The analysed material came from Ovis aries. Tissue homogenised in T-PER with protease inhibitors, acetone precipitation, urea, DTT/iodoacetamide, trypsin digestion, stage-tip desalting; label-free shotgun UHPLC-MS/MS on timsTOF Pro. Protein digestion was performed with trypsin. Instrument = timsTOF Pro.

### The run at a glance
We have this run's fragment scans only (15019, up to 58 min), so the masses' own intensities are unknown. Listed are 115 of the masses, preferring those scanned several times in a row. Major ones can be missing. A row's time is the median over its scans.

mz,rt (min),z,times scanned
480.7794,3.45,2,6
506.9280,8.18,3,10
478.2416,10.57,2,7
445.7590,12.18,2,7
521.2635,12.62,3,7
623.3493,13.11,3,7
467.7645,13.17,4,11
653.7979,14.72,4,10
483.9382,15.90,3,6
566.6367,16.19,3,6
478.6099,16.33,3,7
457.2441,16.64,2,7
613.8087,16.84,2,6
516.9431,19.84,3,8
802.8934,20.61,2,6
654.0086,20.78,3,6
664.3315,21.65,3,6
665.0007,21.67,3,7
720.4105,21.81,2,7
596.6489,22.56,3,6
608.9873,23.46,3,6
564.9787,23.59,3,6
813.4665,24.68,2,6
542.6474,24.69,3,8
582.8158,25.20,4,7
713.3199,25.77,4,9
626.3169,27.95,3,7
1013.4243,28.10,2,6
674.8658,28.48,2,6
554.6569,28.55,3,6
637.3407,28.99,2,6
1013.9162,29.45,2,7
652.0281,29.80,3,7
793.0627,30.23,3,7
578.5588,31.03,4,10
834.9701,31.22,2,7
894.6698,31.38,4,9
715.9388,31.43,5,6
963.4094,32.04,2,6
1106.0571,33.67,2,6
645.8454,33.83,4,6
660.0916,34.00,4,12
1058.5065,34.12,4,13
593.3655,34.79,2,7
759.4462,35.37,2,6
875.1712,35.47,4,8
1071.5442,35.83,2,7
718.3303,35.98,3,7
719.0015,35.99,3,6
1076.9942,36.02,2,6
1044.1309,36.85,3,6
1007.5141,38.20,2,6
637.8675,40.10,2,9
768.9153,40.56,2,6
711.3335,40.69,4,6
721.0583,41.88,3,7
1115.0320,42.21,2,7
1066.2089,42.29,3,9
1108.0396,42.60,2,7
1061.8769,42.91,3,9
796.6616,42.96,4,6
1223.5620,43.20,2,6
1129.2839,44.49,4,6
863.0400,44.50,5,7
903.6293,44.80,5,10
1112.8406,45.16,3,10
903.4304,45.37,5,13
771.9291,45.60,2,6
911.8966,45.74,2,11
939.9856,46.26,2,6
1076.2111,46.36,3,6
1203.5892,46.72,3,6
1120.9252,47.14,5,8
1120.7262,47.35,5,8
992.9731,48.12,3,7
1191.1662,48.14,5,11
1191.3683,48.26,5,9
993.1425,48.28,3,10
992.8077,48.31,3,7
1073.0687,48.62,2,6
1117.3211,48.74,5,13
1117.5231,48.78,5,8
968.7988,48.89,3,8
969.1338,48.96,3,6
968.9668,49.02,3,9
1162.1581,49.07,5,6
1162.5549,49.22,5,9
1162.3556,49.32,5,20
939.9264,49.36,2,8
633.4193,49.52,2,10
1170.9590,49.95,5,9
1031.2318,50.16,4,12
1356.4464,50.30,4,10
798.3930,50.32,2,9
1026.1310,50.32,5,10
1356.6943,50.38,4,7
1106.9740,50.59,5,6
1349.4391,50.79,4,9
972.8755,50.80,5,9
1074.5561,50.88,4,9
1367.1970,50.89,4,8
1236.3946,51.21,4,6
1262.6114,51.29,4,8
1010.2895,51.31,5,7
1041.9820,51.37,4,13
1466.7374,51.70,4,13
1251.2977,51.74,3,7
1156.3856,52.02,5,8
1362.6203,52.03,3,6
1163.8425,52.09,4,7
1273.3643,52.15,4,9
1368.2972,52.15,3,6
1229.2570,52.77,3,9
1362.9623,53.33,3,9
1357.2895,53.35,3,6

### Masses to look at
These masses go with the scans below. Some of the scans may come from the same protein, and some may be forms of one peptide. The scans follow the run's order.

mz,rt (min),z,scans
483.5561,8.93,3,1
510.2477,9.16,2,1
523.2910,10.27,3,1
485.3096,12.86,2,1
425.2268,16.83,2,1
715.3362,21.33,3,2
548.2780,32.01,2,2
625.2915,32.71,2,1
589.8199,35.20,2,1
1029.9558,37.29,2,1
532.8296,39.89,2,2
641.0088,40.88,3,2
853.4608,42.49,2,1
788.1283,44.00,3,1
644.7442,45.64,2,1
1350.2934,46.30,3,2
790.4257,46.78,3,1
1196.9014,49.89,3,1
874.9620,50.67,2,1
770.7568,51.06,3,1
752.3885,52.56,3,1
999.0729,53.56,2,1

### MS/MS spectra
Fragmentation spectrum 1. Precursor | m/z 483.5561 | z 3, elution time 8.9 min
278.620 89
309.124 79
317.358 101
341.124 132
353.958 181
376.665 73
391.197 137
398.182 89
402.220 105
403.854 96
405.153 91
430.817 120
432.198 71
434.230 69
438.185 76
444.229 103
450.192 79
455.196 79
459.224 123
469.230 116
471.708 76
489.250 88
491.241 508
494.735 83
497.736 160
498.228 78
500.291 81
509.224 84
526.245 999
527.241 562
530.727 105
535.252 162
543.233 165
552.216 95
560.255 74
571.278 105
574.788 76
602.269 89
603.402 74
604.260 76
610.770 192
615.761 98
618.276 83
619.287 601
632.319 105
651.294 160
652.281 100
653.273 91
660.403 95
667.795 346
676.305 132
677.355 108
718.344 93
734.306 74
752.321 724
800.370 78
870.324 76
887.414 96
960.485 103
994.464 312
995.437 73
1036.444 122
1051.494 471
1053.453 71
Annotated peaks:
mz,ion
376.665,y_6^2
398.182,b_3
432.198,y_7-NH3^2
438.185,b_4-NH3
469.230,y_8^2
491.241,y_4
497.736,y_9^2
526.245,y_10^2
552.216,b_6-NH3
610.770,y_11-NH3^2
619.287,y_11^2
667.795,y_12-NH3^2
676.305,y_12^2
734.306,y_6-H2O
752.321,y_6
994.464,y_9
1051.494,y_10
Possible identities:
1) PNWGGGKTC[Carbamidomethyl]GVC[Carbamidomethyl]R, 99%

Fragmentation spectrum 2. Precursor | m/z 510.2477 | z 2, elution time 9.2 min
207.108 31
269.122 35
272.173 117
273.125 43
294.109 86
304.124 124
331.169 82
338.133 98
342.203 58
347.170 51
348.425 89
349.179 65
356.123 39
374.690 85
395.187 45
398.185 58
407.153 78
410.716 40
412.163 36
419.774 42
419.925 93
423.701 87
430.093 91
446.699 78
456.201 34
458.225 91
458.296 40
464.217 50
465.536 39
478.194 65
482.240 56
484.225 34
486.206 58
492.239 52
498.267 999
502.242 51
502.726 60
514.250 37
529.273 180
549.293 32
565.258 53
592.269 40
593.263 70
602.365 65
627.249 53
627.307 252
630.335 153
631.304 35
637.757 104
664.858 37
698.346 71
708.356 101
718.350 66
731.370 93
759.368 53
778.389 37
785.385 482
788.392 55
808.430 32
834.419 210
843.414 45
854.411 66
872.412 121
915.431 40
Annotated peaks:
mz,ion
272.173,y_2
304.124,b_3-H2O
498.267,y_4
627.307,y_5
698.346,y_6
785.385,y_7
854.411,y_8-H2O
872.412,y_8
Possible identities:
1) FSSAEPEPR, 90%

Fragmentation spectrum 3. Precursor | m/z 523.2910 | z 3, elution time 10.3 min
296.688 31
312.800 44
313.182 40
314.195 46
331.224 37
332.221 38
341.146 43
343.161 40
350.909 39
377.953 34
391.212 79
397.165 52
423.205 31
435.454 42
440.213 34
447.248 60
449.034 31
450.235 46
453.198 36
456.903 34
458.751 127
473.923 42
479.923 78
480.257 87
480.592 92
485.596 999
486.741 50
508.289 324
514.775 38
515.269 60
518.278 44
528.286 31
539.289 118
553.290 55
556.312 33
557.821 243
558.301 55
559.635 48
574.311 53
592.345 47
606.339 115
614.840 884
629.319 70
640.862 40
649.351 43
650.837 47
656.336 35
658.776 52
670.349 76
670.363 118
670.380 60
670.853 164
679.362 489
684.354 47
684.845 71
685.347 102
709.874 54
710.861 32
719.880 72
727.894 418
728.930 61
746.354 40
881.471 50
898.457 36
Annotated peaks:
mz,ion
314.195,y_2-NH3
331.224,y_2
341.146,PEN internal
343.161,ENV internal
440.213,PENV internal
450.235,y_7-NH3^2
458.751,y_7^2
485.596,y_12^3
508.289,y_8^2
553.290,b_5
557.821,y_9^2
574.311,y_4
606.339,y_10-NH3^2
614.840,y_10^2
670.363,y_11-H2O^2
670.853,y_11-NH3^2
679.362,y_11^2
727.894,y_12^2
Possible identities:
1) LPENVVVKDQDRR, 99%

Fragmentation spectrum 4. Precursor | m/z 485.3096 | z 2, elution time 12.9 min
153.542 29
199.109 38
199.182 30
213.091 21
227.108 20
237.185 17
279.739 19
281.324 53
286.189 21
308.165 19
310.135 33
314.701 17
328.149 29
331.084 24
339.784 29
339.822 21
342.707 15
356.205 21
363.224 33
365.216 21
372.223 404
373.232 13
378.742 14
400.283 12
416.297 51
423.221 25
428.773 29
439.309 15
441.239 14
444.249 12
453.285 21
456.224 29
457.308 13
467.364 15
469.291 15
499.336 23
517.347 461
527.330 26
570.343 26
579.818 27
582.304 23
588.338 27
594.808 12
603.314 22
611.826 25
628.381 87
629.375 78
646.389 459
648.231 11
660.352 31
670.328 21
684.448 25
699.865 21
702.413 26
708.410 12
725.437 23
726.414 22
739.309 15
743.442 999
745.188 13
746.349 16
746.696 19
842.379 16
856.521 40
Annotated peaks:
mz,ion
199.182,a_2
286.189,y_2-NH3
328.149,PET internal
363.224,y_6-H2O^2
372.223,y_6^2
416.297,y_3
428.773,y_7^2
499.336,y_4-H2O
517.347,y_4
628.381,y_5-H2O
646.389,y_5
725.437,y_6-H2O
726.414,y_6-NH3
743.442,y_6
856.521,y_7
Possible identities:
1) LIPETLKR, 99%

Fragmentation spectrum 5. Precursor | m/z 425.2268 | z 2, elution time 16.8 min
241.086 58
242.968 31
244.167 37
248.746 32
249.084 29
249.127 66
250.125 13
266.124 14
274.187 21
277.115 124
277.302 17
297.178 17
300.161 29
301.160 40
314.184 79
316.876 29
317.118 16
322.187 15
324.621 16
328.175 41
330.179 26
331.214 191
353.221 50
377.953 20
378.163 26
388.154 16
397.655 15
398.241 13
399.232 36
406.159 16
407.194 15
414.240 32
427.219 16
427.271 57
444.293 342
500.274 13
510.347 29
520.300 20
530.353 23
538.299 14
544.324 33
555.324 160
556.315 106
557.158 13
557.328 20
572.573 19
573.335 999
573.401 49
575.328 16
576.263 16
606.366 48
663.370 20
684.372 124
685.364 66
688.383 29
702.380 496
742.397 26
Annotated peaks:
mz,ion
249.127,a_2
274.187,y_2
277.115,b_2
314.184,y_3-NH3
331.214,y_3
378.163,a_3
388.154,b_3-H2O
406.159,b_3
427.271,y_4-NH3
444.293,y_4
555.324,y_5-H2O
556.315,y_5-NH3
573.335,y_5
576.263,b_5
684.372,y_6-H2O
685.364,y_6-NH3
702.380,y_6
Possible identities:
1) FEELGVR, 99%

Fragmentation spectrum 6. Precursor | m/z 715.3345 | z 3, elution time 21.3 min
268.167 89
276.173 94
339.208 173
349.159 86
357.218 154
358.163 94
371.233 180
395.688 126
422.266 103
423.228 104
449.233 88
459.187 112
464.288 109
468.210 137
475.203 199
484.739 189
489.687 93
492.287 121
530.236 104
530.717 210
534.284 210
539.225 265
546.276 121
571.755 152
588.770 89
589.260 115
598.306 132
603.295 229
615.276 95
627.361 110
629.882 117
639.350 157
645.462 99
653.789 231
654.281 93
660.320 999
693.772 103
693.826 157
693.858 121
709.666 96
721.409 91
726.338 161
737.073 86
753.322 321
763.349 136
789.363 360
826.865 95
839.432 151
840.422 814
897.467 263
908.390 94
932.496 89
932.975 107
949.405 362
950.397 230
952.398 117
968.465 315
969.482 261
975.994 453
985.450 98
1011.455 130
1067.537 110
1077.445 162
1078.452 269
Annotated peaks:
mz,ion
358.163,EEV internal
464.288,a_4
475.203,y_8^2
484.739,b_8^2
492.287,b_4
530.717,y_9-NH3^2
534.284,b_9^2
539.225,y_9^2
546.276,y_4
588.770,y_10^2
598.306,b_10^2
603.295,y_5
639.350,b_5
660.320,y_6
709.666,prec-NH3^3
753.322,y_13^2
789.363,y_7
826.865,y_14^2
839.432,b_7
908.390,y_15^2
949.405,y_8
968.465,b_8
985.450,b_17^2
1067.537,b_9
1077.445,y_9
Possible identities:
1) KTVYFAEEVQC[Carbamidomethyl]EGGSFHR, 99%

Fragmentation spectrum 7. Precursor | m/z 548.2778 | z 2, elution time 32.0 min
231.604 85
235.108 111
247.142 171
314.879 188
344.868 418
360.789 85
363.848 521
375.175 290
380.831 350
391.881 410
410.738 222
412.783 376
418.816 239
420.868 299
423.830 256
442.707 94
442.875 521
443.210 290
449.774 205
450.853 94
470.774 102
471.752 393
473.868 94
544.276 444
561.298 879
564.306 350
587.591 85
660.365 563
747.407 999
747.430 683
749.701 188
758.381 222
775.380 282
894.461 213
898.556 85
Annotated peaks:
mz,ion
235.108,b_2
561.298,b_6
747.407,y_6
Possible identities:
1) SFGGIVSWDK, 90%

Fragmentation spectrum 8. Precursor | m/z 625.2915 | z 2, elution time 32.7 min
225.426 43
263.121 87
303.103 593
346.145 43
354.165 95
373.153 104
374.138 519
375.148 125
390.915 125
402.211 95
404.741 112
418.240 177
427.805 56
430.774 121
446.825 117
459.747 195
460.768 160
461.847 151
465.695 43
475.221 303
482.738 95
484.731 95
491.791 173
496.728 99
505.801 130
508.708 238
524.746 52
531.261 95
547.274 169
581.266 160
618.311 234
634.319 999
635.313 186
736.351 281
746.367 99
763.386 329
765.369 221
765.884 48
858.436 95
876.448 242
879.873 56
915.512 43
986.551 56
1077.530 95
Annotated peaks:
mz,ion
303.103,b_2
346.145,a_3
374.138,b_3
418.240,y_4
547.274,y_5
634.319,y_6
858.436,y_8-H2O
876.448,y_8
Possible identities:
1) [Acetyl]-MEALESEGVSR, 99%

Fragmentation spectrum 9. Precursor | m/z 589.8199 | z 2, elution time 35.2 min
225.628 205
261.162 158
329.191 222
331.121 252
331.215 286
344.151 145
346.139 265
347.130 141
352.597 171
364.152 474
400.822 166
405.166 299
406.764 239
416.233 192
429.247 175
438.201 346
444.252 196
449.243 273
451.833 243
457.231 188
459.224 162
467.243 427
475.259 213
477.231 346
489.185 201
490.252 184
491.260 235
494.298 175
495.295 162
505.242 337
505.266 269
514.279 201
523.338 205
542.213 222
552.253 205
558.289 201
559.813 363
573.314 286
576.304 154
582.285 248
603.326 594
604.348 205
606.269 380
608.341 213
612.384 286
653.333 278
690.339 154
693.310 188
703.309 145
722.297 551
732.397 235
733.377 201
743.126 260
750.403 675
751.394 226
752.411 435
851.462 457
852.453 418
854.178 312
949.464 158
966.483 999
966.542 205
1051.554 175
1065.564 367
Annotated peaks:
mz,ion
346.139,DTF-H2O internal
364.152,DTF internal
457.231,LEDV internal
490.252,y_4
558.289,b_5-H2O
576.304,b_5
603.326,y_5
732.397,y_6-H2O
733.377,y_6-NH3
750.403,y_6
851.462,y_7
949.464,y_8-NH3
966.483,y_8
1065.564,y_9
Possible identities:
1) LVDTFLEDVK, 99%

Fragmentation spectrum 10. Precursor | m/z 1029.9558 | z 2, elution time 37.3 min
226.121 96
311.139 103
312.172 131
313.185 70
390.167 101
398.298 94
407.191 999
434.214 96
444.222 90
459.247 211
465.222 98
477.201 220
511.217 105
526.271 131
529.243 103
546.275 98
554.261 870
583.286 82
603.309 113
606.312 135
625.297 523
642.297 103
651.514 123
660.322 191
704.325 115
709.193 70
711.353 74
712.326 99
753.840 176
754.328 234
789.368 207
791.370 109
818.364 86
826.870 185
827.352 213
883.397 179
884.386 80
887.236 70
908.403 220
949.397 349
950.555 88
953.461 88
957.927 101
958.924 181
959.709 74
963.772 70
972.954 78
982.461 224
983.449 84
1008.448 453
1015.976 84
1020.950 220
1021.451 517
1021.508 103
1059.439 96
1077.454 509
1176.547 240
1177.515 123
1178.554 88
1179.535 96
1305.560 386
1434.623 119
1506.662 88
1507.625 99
Relative to scan 6, the neutral mass is about 85.08 Da lighter. Recurring here: that scan's y_4, y_5, y_6, y_7, y_8, y_9, y_14^2 and y_15^2. Moved by the same mass: that scan's b_5 to 554.261 (b_4 here), b_8 to 883.397 (b_7 here), b_9 to 982.461 (b_8 here).
Annotated peaks:
mz,ion
226.121,b_2-H2O
311.139,YF internal
312.172,y_2
407.191,b_3
459.247,y_3
477.201,FAEE internal
511.217,YFAE internal
526.271,a_4
529.243,y_4-NH3
546.275,y_4
554.261,b_4
603.309,y_5
625.297,b_5
660.322,y_6
754.328,b_6
789.368,y_7
826.870,y_14^2
883.397,b_7
908.403,y_15^2
949.397,y_8
957.927,y_16^2
982.461,b_8
1020.950,prec-H2O^2
1021.451,prec-NH3^2
1059.439,y_9-H2O
1077.454,y_9
1305.560,y_11
1434.623,y_12
Possible identities:
1) [Carbamyl]-TVYFAEEVQC[Carbamidomethyl]EGGSFHR, 90%

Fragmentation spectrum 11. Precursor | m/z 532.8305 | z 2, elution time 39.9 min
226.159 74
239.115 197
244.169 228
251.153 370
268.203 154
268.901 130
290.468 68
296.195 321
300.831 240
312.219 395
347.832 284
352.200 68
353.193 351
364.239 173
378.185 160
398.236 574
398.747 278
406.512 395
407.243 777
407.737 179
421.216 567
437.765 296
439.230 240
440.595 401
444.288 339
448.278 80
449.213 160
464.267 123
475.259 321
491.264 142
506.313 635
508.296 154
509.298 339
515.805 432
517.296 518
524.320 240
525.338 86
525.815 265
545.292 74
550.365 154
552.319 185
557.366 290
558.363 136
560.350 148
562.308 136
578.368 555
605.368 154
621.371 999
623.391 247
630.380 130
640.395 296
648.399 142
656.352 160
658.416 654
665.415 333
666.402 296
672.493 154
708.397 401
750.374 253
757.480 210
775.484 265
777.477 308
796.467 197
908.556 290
Annotated peaks:
mz,ion
244.169,y_2
352.200,IHT internal
398.236,y_7^2
407.243,b_3
439.230,HTLS internal
444.288,y_4
508.296,b_4
524.320,prec-NH3^2
557.366,y_5
621.371,b_5
640.395,y_6-H2O
658.416,y_6
708.397,b_6
777.477,y_7-H2O
908.556,y_8
Possible identities:
1) [Carbamyl]-LIHTLSLPK, 85%

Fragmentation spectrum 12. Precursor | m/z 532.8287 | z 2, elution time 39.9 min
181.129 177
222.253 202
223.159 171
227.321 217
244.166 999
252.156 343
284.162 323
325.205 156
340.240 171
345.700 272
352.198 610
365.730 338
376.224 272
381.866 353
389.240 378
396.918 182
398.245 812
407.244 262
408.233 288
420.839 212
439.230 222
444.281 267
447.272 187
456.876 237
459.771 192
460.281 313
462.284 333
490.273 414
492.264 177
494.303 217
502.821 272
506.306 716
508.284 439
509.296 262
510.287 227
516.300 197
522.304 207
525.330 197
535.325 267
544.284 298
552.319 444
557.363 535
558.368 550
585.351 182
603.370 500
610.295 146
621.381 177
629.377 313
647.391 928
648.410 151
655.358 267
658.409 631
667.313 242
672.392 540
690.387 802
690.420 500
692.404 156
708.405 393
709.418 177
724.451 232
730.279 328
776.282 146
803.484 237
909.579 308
The same precursor as scan 11 and at about the same time. The peaks in common include that scan's b_4, b_5, b_6, y_2, y_4, y_5, y_6 and y_7^2.
Annotated peaks:
mz,ion
244.166,y_2
345.700,b_6-H2O^2
352.198,IHT internal
389.240,y_7-H2O^2
398.245,y_7^2
407.244,b_3
439.230,HTLS internal
444.281,y_4
459.771,b_8^2
490.273,b_4-H2O
508.284,b_4
557.363,y_5
603.370,b_5-H2O
621.381,b_5
658.409,y_6
690.387,b_6-H2O
708.405,b_6
803.484,b_7-H2O
Possible identities:
1) [Carbamyl]-LIHTLSLPK, 80%

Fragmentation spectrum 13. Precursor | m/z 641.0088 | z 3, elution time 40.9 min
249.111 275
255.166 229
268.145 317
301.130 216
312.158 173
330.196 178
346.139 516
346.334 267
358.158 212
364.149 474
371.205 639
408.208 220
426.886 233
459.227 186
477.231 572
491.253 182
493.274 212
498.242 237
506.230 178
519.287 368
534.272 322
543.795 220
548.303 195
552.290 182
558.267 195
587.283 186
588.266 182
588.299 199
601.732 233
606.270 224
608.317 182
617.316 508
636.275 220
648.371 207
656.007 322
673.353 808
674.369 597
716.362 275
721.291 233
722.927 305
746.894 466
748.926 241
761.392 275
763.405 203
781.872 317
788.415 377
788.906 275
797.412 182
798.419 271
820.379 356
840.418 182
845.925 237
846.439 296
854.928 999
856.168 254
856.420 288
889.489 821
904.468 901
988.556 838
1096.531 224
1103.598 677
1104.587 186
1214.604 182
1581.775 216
Annotated peaks:
mz,ion
346.139,DTF-H2O internal
358.158,LED internal
364.149,DTF internal
371.205,y_3
477.231,DTFL internal
491.253,TFLE internal
534.272,y_4
552.290,y_9^2
673.353,y_11^2
746.894,y_12^2
761.392,y_6
788.415,y_13-H2O^2
788.906,y_13-NH3^2
797.412,y_13^2
845.925,y_14-H2O^2
854.928,y_14^2
889.489,y_7
904.468,y_15^2
988.556,y_8
1103.598,y_9
1214.604,y_10-H2O
Possible identities:
1) LVDTFLEDVKNLYHSK, 99%

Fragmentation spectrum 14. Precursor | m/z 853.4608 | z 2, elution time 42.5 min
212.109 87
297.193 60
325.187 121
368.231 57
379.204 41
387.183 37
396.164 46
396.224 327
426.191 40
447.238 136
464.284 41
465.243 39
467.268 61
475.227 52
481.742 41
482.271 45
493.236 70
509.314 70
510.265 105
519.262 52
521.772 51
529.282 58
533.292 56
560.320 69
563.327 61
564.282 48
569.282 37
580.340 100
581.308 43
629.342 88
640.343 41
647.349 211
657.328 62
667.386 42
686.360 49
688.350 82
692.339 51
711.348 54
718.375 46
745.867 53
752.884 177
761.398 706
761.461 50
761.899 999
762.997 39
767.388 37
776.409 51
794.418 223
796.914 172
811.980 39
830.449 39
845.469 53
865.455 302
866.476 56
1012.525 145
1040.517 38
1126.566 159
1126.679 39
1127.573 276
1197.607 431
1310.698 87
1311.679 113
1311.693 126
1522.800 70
Annotated peaks:
mz,ion
325.187,PNL internal
368.231,a_4
379.204,b_4-NH3
396.224,b_4
447.238,y_3
509.314,b_5
510.265,PNLAN internal
560.320,y_4
580.340,b_6
629.342,y_5-H2O
647.349,y_5
752.884,y_13-NH3^2
761.398,y_13^2
761.899,y_13^2+i
776.409,y_6-H2O
794.418,y_6
796.914,y_14^2
865.455,y_7
1012.525,y_8
1126.566,y_9
1197.607,y_10
1310.698,y_11
1311.693,y_11+i
Possible identities:
1) IAPNLANFAFSIYHK, 99%

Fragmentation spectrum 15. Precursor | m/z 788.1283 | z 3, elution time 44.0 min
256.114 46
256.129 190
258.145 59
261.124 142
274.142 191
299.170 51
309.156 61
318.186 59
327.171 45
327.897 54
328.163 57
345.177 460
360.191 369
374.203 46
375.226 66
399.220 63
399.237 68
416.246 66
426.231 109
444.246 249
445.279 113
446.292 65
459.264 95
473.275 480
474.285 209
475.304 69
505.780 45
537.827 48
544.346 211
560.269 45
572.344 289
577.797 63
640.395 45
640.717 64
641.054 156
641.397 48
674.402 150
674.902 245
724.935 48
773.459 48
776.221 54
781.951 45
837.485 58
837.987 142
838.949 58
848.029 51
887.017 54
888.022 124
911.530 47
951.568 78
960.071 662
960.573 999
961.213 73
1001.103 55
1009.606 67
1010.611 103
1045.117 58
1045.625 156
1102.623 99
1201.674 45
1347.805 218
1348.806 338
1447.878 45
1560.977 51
Annotated peaks:
mz,ion
256.129,b_3-H2O
258.145,SVA internal
274.142,b_3
327.171,b_4-H2O
345.177,b_4
360.191,VPY internal
375.226,y_3
426.231,b_5-H2O
444.246,b_5
473.275,PYVI internal
474.285,y_4
572.344,PYVIV internal
674.402,y_12^2
674.902,y_12^2+i
911.530,y_16^2
951.568,y_17-NH3^2
960.071,y_17^2
960.573,y_17^2+i
1001.103,y_18-NH3^2
1009.606,y_18^2
1045.117,y_19^2
1347.805,y_12
1348.806,y_12+i
Possible identities:
1) SSVAVPYVIVPLKVGLHEVEVK, 90%

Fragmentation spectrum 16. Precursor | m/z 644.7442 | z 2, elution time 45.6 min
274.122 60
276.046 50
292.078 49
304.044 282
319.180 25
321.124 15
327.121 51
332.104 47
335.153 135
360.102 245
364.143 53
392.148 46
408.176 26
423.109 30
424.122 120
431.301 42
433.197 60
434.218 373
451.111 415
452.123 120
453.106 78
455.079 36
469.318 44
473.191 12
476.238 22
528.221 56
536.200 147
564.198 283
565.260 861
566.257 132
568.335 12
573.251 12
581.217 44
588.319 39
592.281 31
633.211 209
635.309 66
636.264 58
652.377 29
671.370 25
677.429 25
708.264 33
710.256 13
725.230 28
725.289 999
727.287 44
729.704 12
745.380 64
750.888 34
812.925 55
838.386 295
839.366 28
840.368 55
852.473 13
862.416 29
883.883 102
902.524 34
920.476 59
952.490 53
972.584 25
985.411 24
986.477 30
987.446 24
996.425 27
Annotated peaks:
mz,ion
274.122,LC[Carbamidomethyl] internal
276.046,a_2
292.078,C[Carbamidomethyl]M internal
304.044,b_2
335.153,y_2
423.109,a_3
434.218,y_3
451.111,b_3
536.200,a_4
564.198,b_4
565.260,y_4
573.251,y_8^2
708.264,y_5-NH3
725.289,y_5
838.386,y_6
Possible identities:
1) C[Pyro-carbamidomethyl]C[Carbamidomethyl]FLC[Carbamidomethyl]MVC[Carbamidomethyl]R, 90%

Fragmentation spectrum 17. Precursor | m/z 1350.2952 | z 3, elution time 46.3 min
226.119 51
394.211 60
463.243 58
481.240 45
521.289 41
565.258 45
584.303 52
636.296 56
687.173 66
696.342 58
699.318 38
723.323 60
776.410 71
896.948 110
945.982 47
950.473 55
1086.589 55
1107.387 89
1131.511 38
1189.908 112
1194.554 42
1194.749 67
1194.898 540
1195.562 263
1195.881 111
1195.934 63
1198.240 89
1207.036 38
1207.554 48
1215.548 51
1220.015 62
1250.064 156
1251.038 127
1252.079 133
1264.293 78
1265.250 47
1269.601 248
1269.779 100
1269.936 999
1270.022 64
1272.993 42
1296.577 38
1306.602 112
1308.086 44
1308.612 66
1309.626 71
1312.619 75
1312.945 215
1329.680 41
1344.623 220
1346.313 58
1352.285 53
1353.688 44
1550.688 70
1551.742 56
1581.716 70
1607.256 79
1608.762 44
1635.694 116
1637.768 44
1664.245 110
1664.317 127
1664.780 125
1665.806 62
Annotated peaks:
mz,ion
565.258,b_5
636.296,b_6
723.323,b_7
776.410,y_6
950.473,b_10
1250.064,y_21^2
1306.602,y_22^2
1344.623,prec-NH3^3
1637.768,b_17
Possible identities:
1) [Acetyl]-AEPQPASGGLTDEAALSC[Carbamidomethyl]C[Carbamidomethyl]SDPDPSTKDFLLQQTMLR, 60%

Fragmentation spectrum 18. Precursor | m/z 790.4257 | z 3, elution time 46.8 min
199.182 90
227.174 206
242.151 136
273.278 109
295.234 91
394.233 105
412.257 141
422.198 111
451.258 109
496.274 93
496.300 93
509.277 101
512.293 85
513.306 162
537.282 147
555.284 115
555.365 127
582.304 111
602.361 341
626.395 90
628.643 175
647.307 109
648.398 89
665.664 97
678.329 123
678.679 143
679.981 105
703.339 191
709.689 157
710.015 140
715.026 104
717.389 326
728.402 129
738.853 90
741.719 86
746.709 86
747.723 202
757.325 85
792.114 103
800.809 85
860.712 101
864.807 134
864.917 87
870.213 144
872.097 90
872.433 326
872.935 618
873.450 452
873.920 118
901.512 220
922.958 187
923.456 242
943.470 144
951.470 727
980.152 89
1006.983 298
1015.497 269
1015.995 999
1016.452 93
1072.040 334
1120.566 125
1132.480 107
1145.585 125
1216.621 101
Annotated peaks:
mz,ion
199.182,a_2
227.174,b_2
412.257,LLQG internal
451.258,y_8^2
602.361,y_5
626.395,b_6
715.026,y_20^3
717.389,y_6
738.853,y_13^2
872.433,y_16^2
872.935,y_16^2+i
901.512,y_8
922.958,y_17^2
923.456,y_17^2+i
951.470,y_18^2
1006.983,y_19-NH3^2
1015.497,y_19^2
1072.040,y_20^2
1145.585,y_10
1216.621,y_11
Possible identities:
1) ILLQGTPVAEMAEDAIDGERLK, 90%

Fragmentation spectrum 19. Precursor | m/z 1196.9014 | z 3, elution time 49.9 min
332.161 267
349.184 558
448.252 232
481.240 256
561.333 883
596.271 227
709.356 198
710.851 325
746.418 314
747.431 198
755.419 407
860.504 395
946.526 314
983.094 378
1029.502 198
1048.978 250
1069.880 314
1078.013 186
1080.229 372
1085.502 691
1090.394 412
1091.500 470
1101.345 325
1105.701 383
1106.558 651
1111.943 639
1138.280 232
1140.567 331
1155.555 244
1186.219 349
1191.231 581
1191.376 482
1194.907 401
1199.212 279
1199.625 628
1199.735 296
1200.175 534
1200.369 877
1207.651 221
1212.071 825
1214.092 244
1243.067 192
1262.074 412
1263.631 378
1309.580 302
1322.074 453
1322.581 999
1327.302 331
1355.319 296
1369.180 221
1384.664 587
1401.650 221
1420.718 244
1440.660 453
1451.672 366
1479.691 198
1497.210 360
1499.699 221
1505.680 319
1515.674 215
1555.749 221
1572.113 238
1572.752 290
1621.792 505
Annotated peaks:
mz,ion
332.161,y_3-NH3
349.184,y_3
448.252,y_4
481.240,b_4
561.333,y_5
596.271,b_5
709.356,b_6
710.851,y_14^2
746.418,y_7
946.526,y_9
1106.558,y_10
1191.231,prec-NH3^3
1262.074,y_24^2
1322.074,b_24^2
1322.581,b_24^2+i
1440.660,y_27^2
1497.210,y_28^2
1505.680,b_28-H2O^2
Possible identities:
1) FGIYDIDNKTPELGDDDFLGGAEC[Carbamidomethyl]SLGQIVSSR, 90%

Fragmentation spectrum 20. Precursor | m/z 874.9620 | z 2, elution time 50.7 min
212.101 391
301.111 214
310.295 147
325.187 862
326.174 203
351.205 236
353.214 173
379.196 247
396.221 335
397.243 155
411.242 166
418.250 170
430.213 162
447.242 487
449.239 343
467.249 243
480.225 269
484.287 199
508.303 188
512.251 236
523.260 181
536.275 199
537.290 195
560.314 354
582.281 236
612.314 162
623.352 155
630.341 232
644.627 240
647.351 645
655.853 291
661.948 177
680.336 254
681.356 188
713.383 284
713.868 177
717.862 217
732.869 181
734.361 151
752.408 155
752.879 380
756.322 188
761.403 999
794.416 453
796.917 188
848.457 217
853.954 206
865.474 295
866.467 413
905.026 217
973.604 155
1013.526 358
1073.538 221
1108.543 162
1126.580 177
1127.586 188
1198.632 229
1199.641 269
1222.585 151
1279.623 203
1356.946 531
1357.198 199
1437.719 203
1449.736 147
Relative to scan 14, the neutral mass is about 43.00 Da heavier. Shared peaks include that scan's y_3, y_4, y_5, y_6, y_7, y_9, y_13^2 and y_14^2. Shifted by that mass: scan 14's b_6 to 623.352.
Annotated peaks:
mz,ion
325.187,b_3
430.213,y_3-NH3
447.242,y_3
480.225,NFAF internal
560.314,y_4
623.352,b_6
647.351,y_5
655.853,y_11^2
752.879,y_13-NH3^2
761.403,y_13^2
794.416,y_6
796.917,y_14^2
865.474,y_7
866.467,b_8-H2O
1108.543,y_9-H2O
1126.580,y_9
1127.586,y_9+i
Possible identities:
1) [Carbamyl]-IAPNLANFAFSIYHK, 90%

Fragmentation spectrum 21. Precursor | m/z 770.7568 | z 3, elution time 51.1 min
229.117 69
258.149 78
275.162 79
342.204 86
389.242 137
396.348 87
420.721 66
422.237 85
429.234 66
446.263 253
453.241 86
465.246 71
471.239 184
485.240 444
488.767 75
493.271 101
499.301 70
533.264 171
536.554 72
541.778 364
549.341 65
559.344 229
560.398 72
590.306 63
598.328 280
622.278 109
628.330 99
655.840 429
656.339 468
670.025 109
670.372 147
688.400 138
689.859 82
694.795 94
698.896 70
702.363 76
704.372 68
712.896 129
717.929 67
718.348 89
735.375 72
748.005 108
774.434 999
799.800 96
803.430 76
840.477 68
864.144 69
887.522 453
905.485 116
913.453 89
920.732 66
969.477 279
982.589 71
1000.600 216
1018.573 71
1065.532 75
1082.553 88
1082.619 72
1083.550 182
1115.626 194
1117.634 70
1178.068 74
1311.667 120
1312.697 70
Annotated peaks:
mz,ion
229.117,ID internal
258.149,y_2-H2O
342.204,LID internal
389.242,y_3
420.721,b_7^2
429.234,y_4-NH3
446.263,y_4
485.240,b_8^2
533.264,b_9-NH3^2
541.778,b_9^2
559.344,y_5
598.328,b_10^2
655.840,b_11^2
656.339,b_11^2+i
670.372,y_6-NH3
774.434,y_7
803.430,b_14-H2O^2
887.522,y_8
969.477,b_8
982.589,y_9-H2O
1000.600,y_9
1065.532,b_9-NH3
1082.553,b_9
1115.626,y_10
Possible identities:
1) FSIKSNYELIDILSQLGIEK, 99%

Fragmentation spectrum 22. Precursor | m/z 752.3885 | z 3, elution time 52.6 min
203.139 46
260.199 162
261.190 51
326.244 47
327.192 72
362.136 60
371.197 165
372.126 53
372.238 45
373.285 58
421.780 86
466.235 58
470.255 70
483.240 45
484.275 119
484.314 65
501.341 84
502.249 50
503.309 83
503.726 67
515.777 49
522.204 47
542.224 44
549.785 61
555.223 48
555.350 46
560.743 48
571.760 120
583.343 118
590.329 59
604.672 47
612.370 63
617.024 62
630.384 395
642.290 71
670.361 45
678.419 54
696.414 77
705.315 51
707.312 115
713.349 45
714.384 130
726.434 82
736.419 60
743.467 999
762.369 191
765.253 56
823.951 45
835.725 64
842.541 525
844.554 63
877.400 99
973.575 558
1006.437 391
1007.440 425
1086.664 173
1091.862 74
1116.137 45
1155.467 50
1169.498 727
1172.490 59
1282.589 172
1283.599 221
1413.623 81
Annotated peaks:
mz,ion
260.199,y_2
371.197,IEQ internal
372.238,y_6^2
373.285,y_3
483.240,b_4-NH3
484.275,IEQI internal
484.314,y_4-NH3
501.341,y_4
503.726,b_8^2
612.370,y_5-H2O
630.384,y_5
707.312,b_11^2
726.434,y_6-NH3
743.467,y_6
762.369,b_6
842.541,y_7
877.400,b_7
973.575,y_8
1006.437,b_8
1007.440,b_8+i
1086.664,y_9
1169.498,b_9
1282.589,b_10
1283.599,b_10+i
1413.623,b_11
Possible identities:
1) KLEEDFDEYIMVIEQIIK, 99%

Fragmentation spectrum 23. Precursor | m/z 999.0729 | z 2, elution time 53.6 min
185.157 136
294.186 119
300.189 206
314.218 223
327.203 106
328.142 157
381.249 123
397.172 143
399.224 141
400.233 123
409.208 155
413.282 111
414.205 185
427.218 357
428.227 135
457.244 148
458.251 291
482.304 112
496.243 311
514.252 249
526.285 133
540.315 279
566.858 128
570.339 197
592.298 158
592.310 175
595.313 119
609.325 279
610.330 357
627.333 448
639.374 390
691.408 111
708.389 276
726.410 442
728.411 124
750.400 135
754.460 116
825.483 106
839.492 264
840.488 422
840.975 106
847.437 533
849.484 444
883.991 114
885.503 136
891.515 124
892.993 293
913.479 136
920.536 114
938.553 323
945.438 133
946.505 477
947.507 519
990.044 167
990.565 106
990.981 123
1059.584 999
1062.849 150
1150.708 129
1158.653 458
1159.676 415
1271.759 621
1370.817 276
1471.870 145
Annotated peaks:
mz,ion
294.186,y_2
300.189,b_3
327.203,LVN internal
427.218,LSPE internal
457.244,y_3
526.285,b_5
570.339,y_4
609.325,b_6-H2O
627.333,b_6
639.374,PETVLV internal
708.389,b_7-H2O
726.410,b_7
839.492,b_8
840.488,y_14-H2O^2
840.975,y_14-NH3^2
847.437,y_6
849.484,y_14^2
883.991,y_15-H2O^2
892.993,y_15^2
920.536,b_9-H2O
938.553,b_9
946.505,y_7
947.507,y_7+i
990.565,prec-NH3^2
1059.584,y_8
1150.708,b_11
1158.653,y_9
1271.759,y_10
1370.817,y_11
1471.870,y_12
Possible identities:
1) VLSPETVLVLVNYIYFK, 99%

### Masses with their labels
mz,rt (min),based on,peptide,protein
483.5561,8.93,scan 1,PNWGGGKTC[Carbamidomethyl]GVC[Carbamidomethyl]R,Cysteine and glycine-rich protein 1 (A0A835ZW16)
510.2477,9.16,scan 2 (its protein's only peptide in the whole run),FSSAEPEPR,Septin (A0A6P3TGU1) (rests on one peptide)
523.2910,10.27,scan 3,LPENVVVKDQDRR,Uncharacterized protein (A0AC11BCX1)
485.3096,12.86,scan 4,LIPETLKR,Uncharacterized protein (A0AC11BDH1)
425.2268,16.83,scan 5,FEELGVR,Lactoylglutathione lyase (A0A835ZNC5)
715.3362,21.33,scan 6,KTVYFAEEVQC[Carbamidomethyl]EGGSFHR,Cysteine and glycine-rich protein 1 (A0A835ZW16)
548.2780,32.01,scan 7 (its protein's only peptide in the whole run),SFGGIVSWDK,PES1 (rests on one peptide)
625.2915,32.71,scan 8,[Acetyl]-MEALESEGVSR,GRIP domain-containing protein (A0A836D4K9)
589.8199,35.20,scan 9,LVDTFLEDVK,Alpha-1-antiproteinase (P12725)
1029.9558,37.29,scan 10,[Carbamyl]-TVYFAEEVQC[Carbamidomethyl]EGGSFHR,Cysteine and glycine-rich protein 1 (A0A835ZW16)
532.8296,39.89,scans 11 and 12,[Carbamyl]-LIHTLSLPK,Uncharacterized protein (A0AC11BDC5)
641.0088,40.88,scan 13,LVDTFLEDVKNLYHSK,a variant or close relative of Alpha-1-antiproteinase (P12725)
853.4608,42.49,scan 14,IAPNLANFAFSIYHK,Alpha-1-antiproteinase (P12725)
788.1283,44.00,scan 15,SSVAVPYVIVPLKVGLHEVEVK,Complement C3 (A0A836AC75)
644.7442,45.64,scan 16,C[Pyro-carbamidomethyl]C[Carbamidomethyl]FLC[Carbamidomethyl]MVC[Carbamidomethyl]R,Cysteine and glycine-rich protein 2 (A0A836AKQ7)
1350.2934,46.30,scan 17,[Acetyl]-AEPQPASGGLTDEAALSC[Carbamidomethyl]C[Carbamidomethyl]SDPDPSTKDFLLQQTMLR (uncertain),"Lactoylglutathione lyase (A0A835ZNC5), if the peptide is right"
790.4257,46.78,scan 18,ILLQGTPVAEMAEDAIDGERLK,Complement C3 (A0A836AC75)
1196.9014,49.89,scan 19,FGIYDIDNKTPELGDDDFLGGAEC[Carbamidomethyl]SLGQIVSSR,Copine-1 (A0A836A7W1)
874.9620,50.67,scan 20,[Carbamyl]-IAPNLANFAFSIYHK,Alpha-1-antiproteinase (P12725)
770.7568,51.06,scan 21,FSIKSNYELIDILSQLGIEK,Uncharacterized protein (A0AC11BCX1)
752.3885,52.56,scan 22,KLEEDFDEYIMVIEQIIK,Complement C3 (A0A836AC75)
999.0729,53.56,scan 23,VLSPETVLVLVNYIYFK,Uncharacterized protein (A0AC11BDC5)

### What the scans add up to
- Scans 1, 6 and 10: 3 peptides of Cysteine and glycine-rich protein 1 (JEQ12_004058, A0A835ZW16). These scans cover residues 26-56 of its 217 residues.
- Scans 3 and 21: 2 peptides of Uncharacterized protein (LOC101116892, A0AC11BCX1). These scans cover residues 84-96 and 370-389 of its 472 residues.
- Scans 9, 13, 14 and 20: 3 peptides of Alpha-1-antiproteinase (P12725) or of its close relatives.
- Scans 11 and 23: 2 peptides of Uncharacterized protein (LOC101111083, A0AC11BDC5). These scans cover residues 195-211 and 303-311 of its 416 residues. Scan 12 may belong here too.
- Scans 15, 18 and 22: 3 peptides of Complement C3 (JEQ12_016412, A0A836AC75). These scans cover residues 866-887, 954-975 and 1526-1543 of its 1769 residues.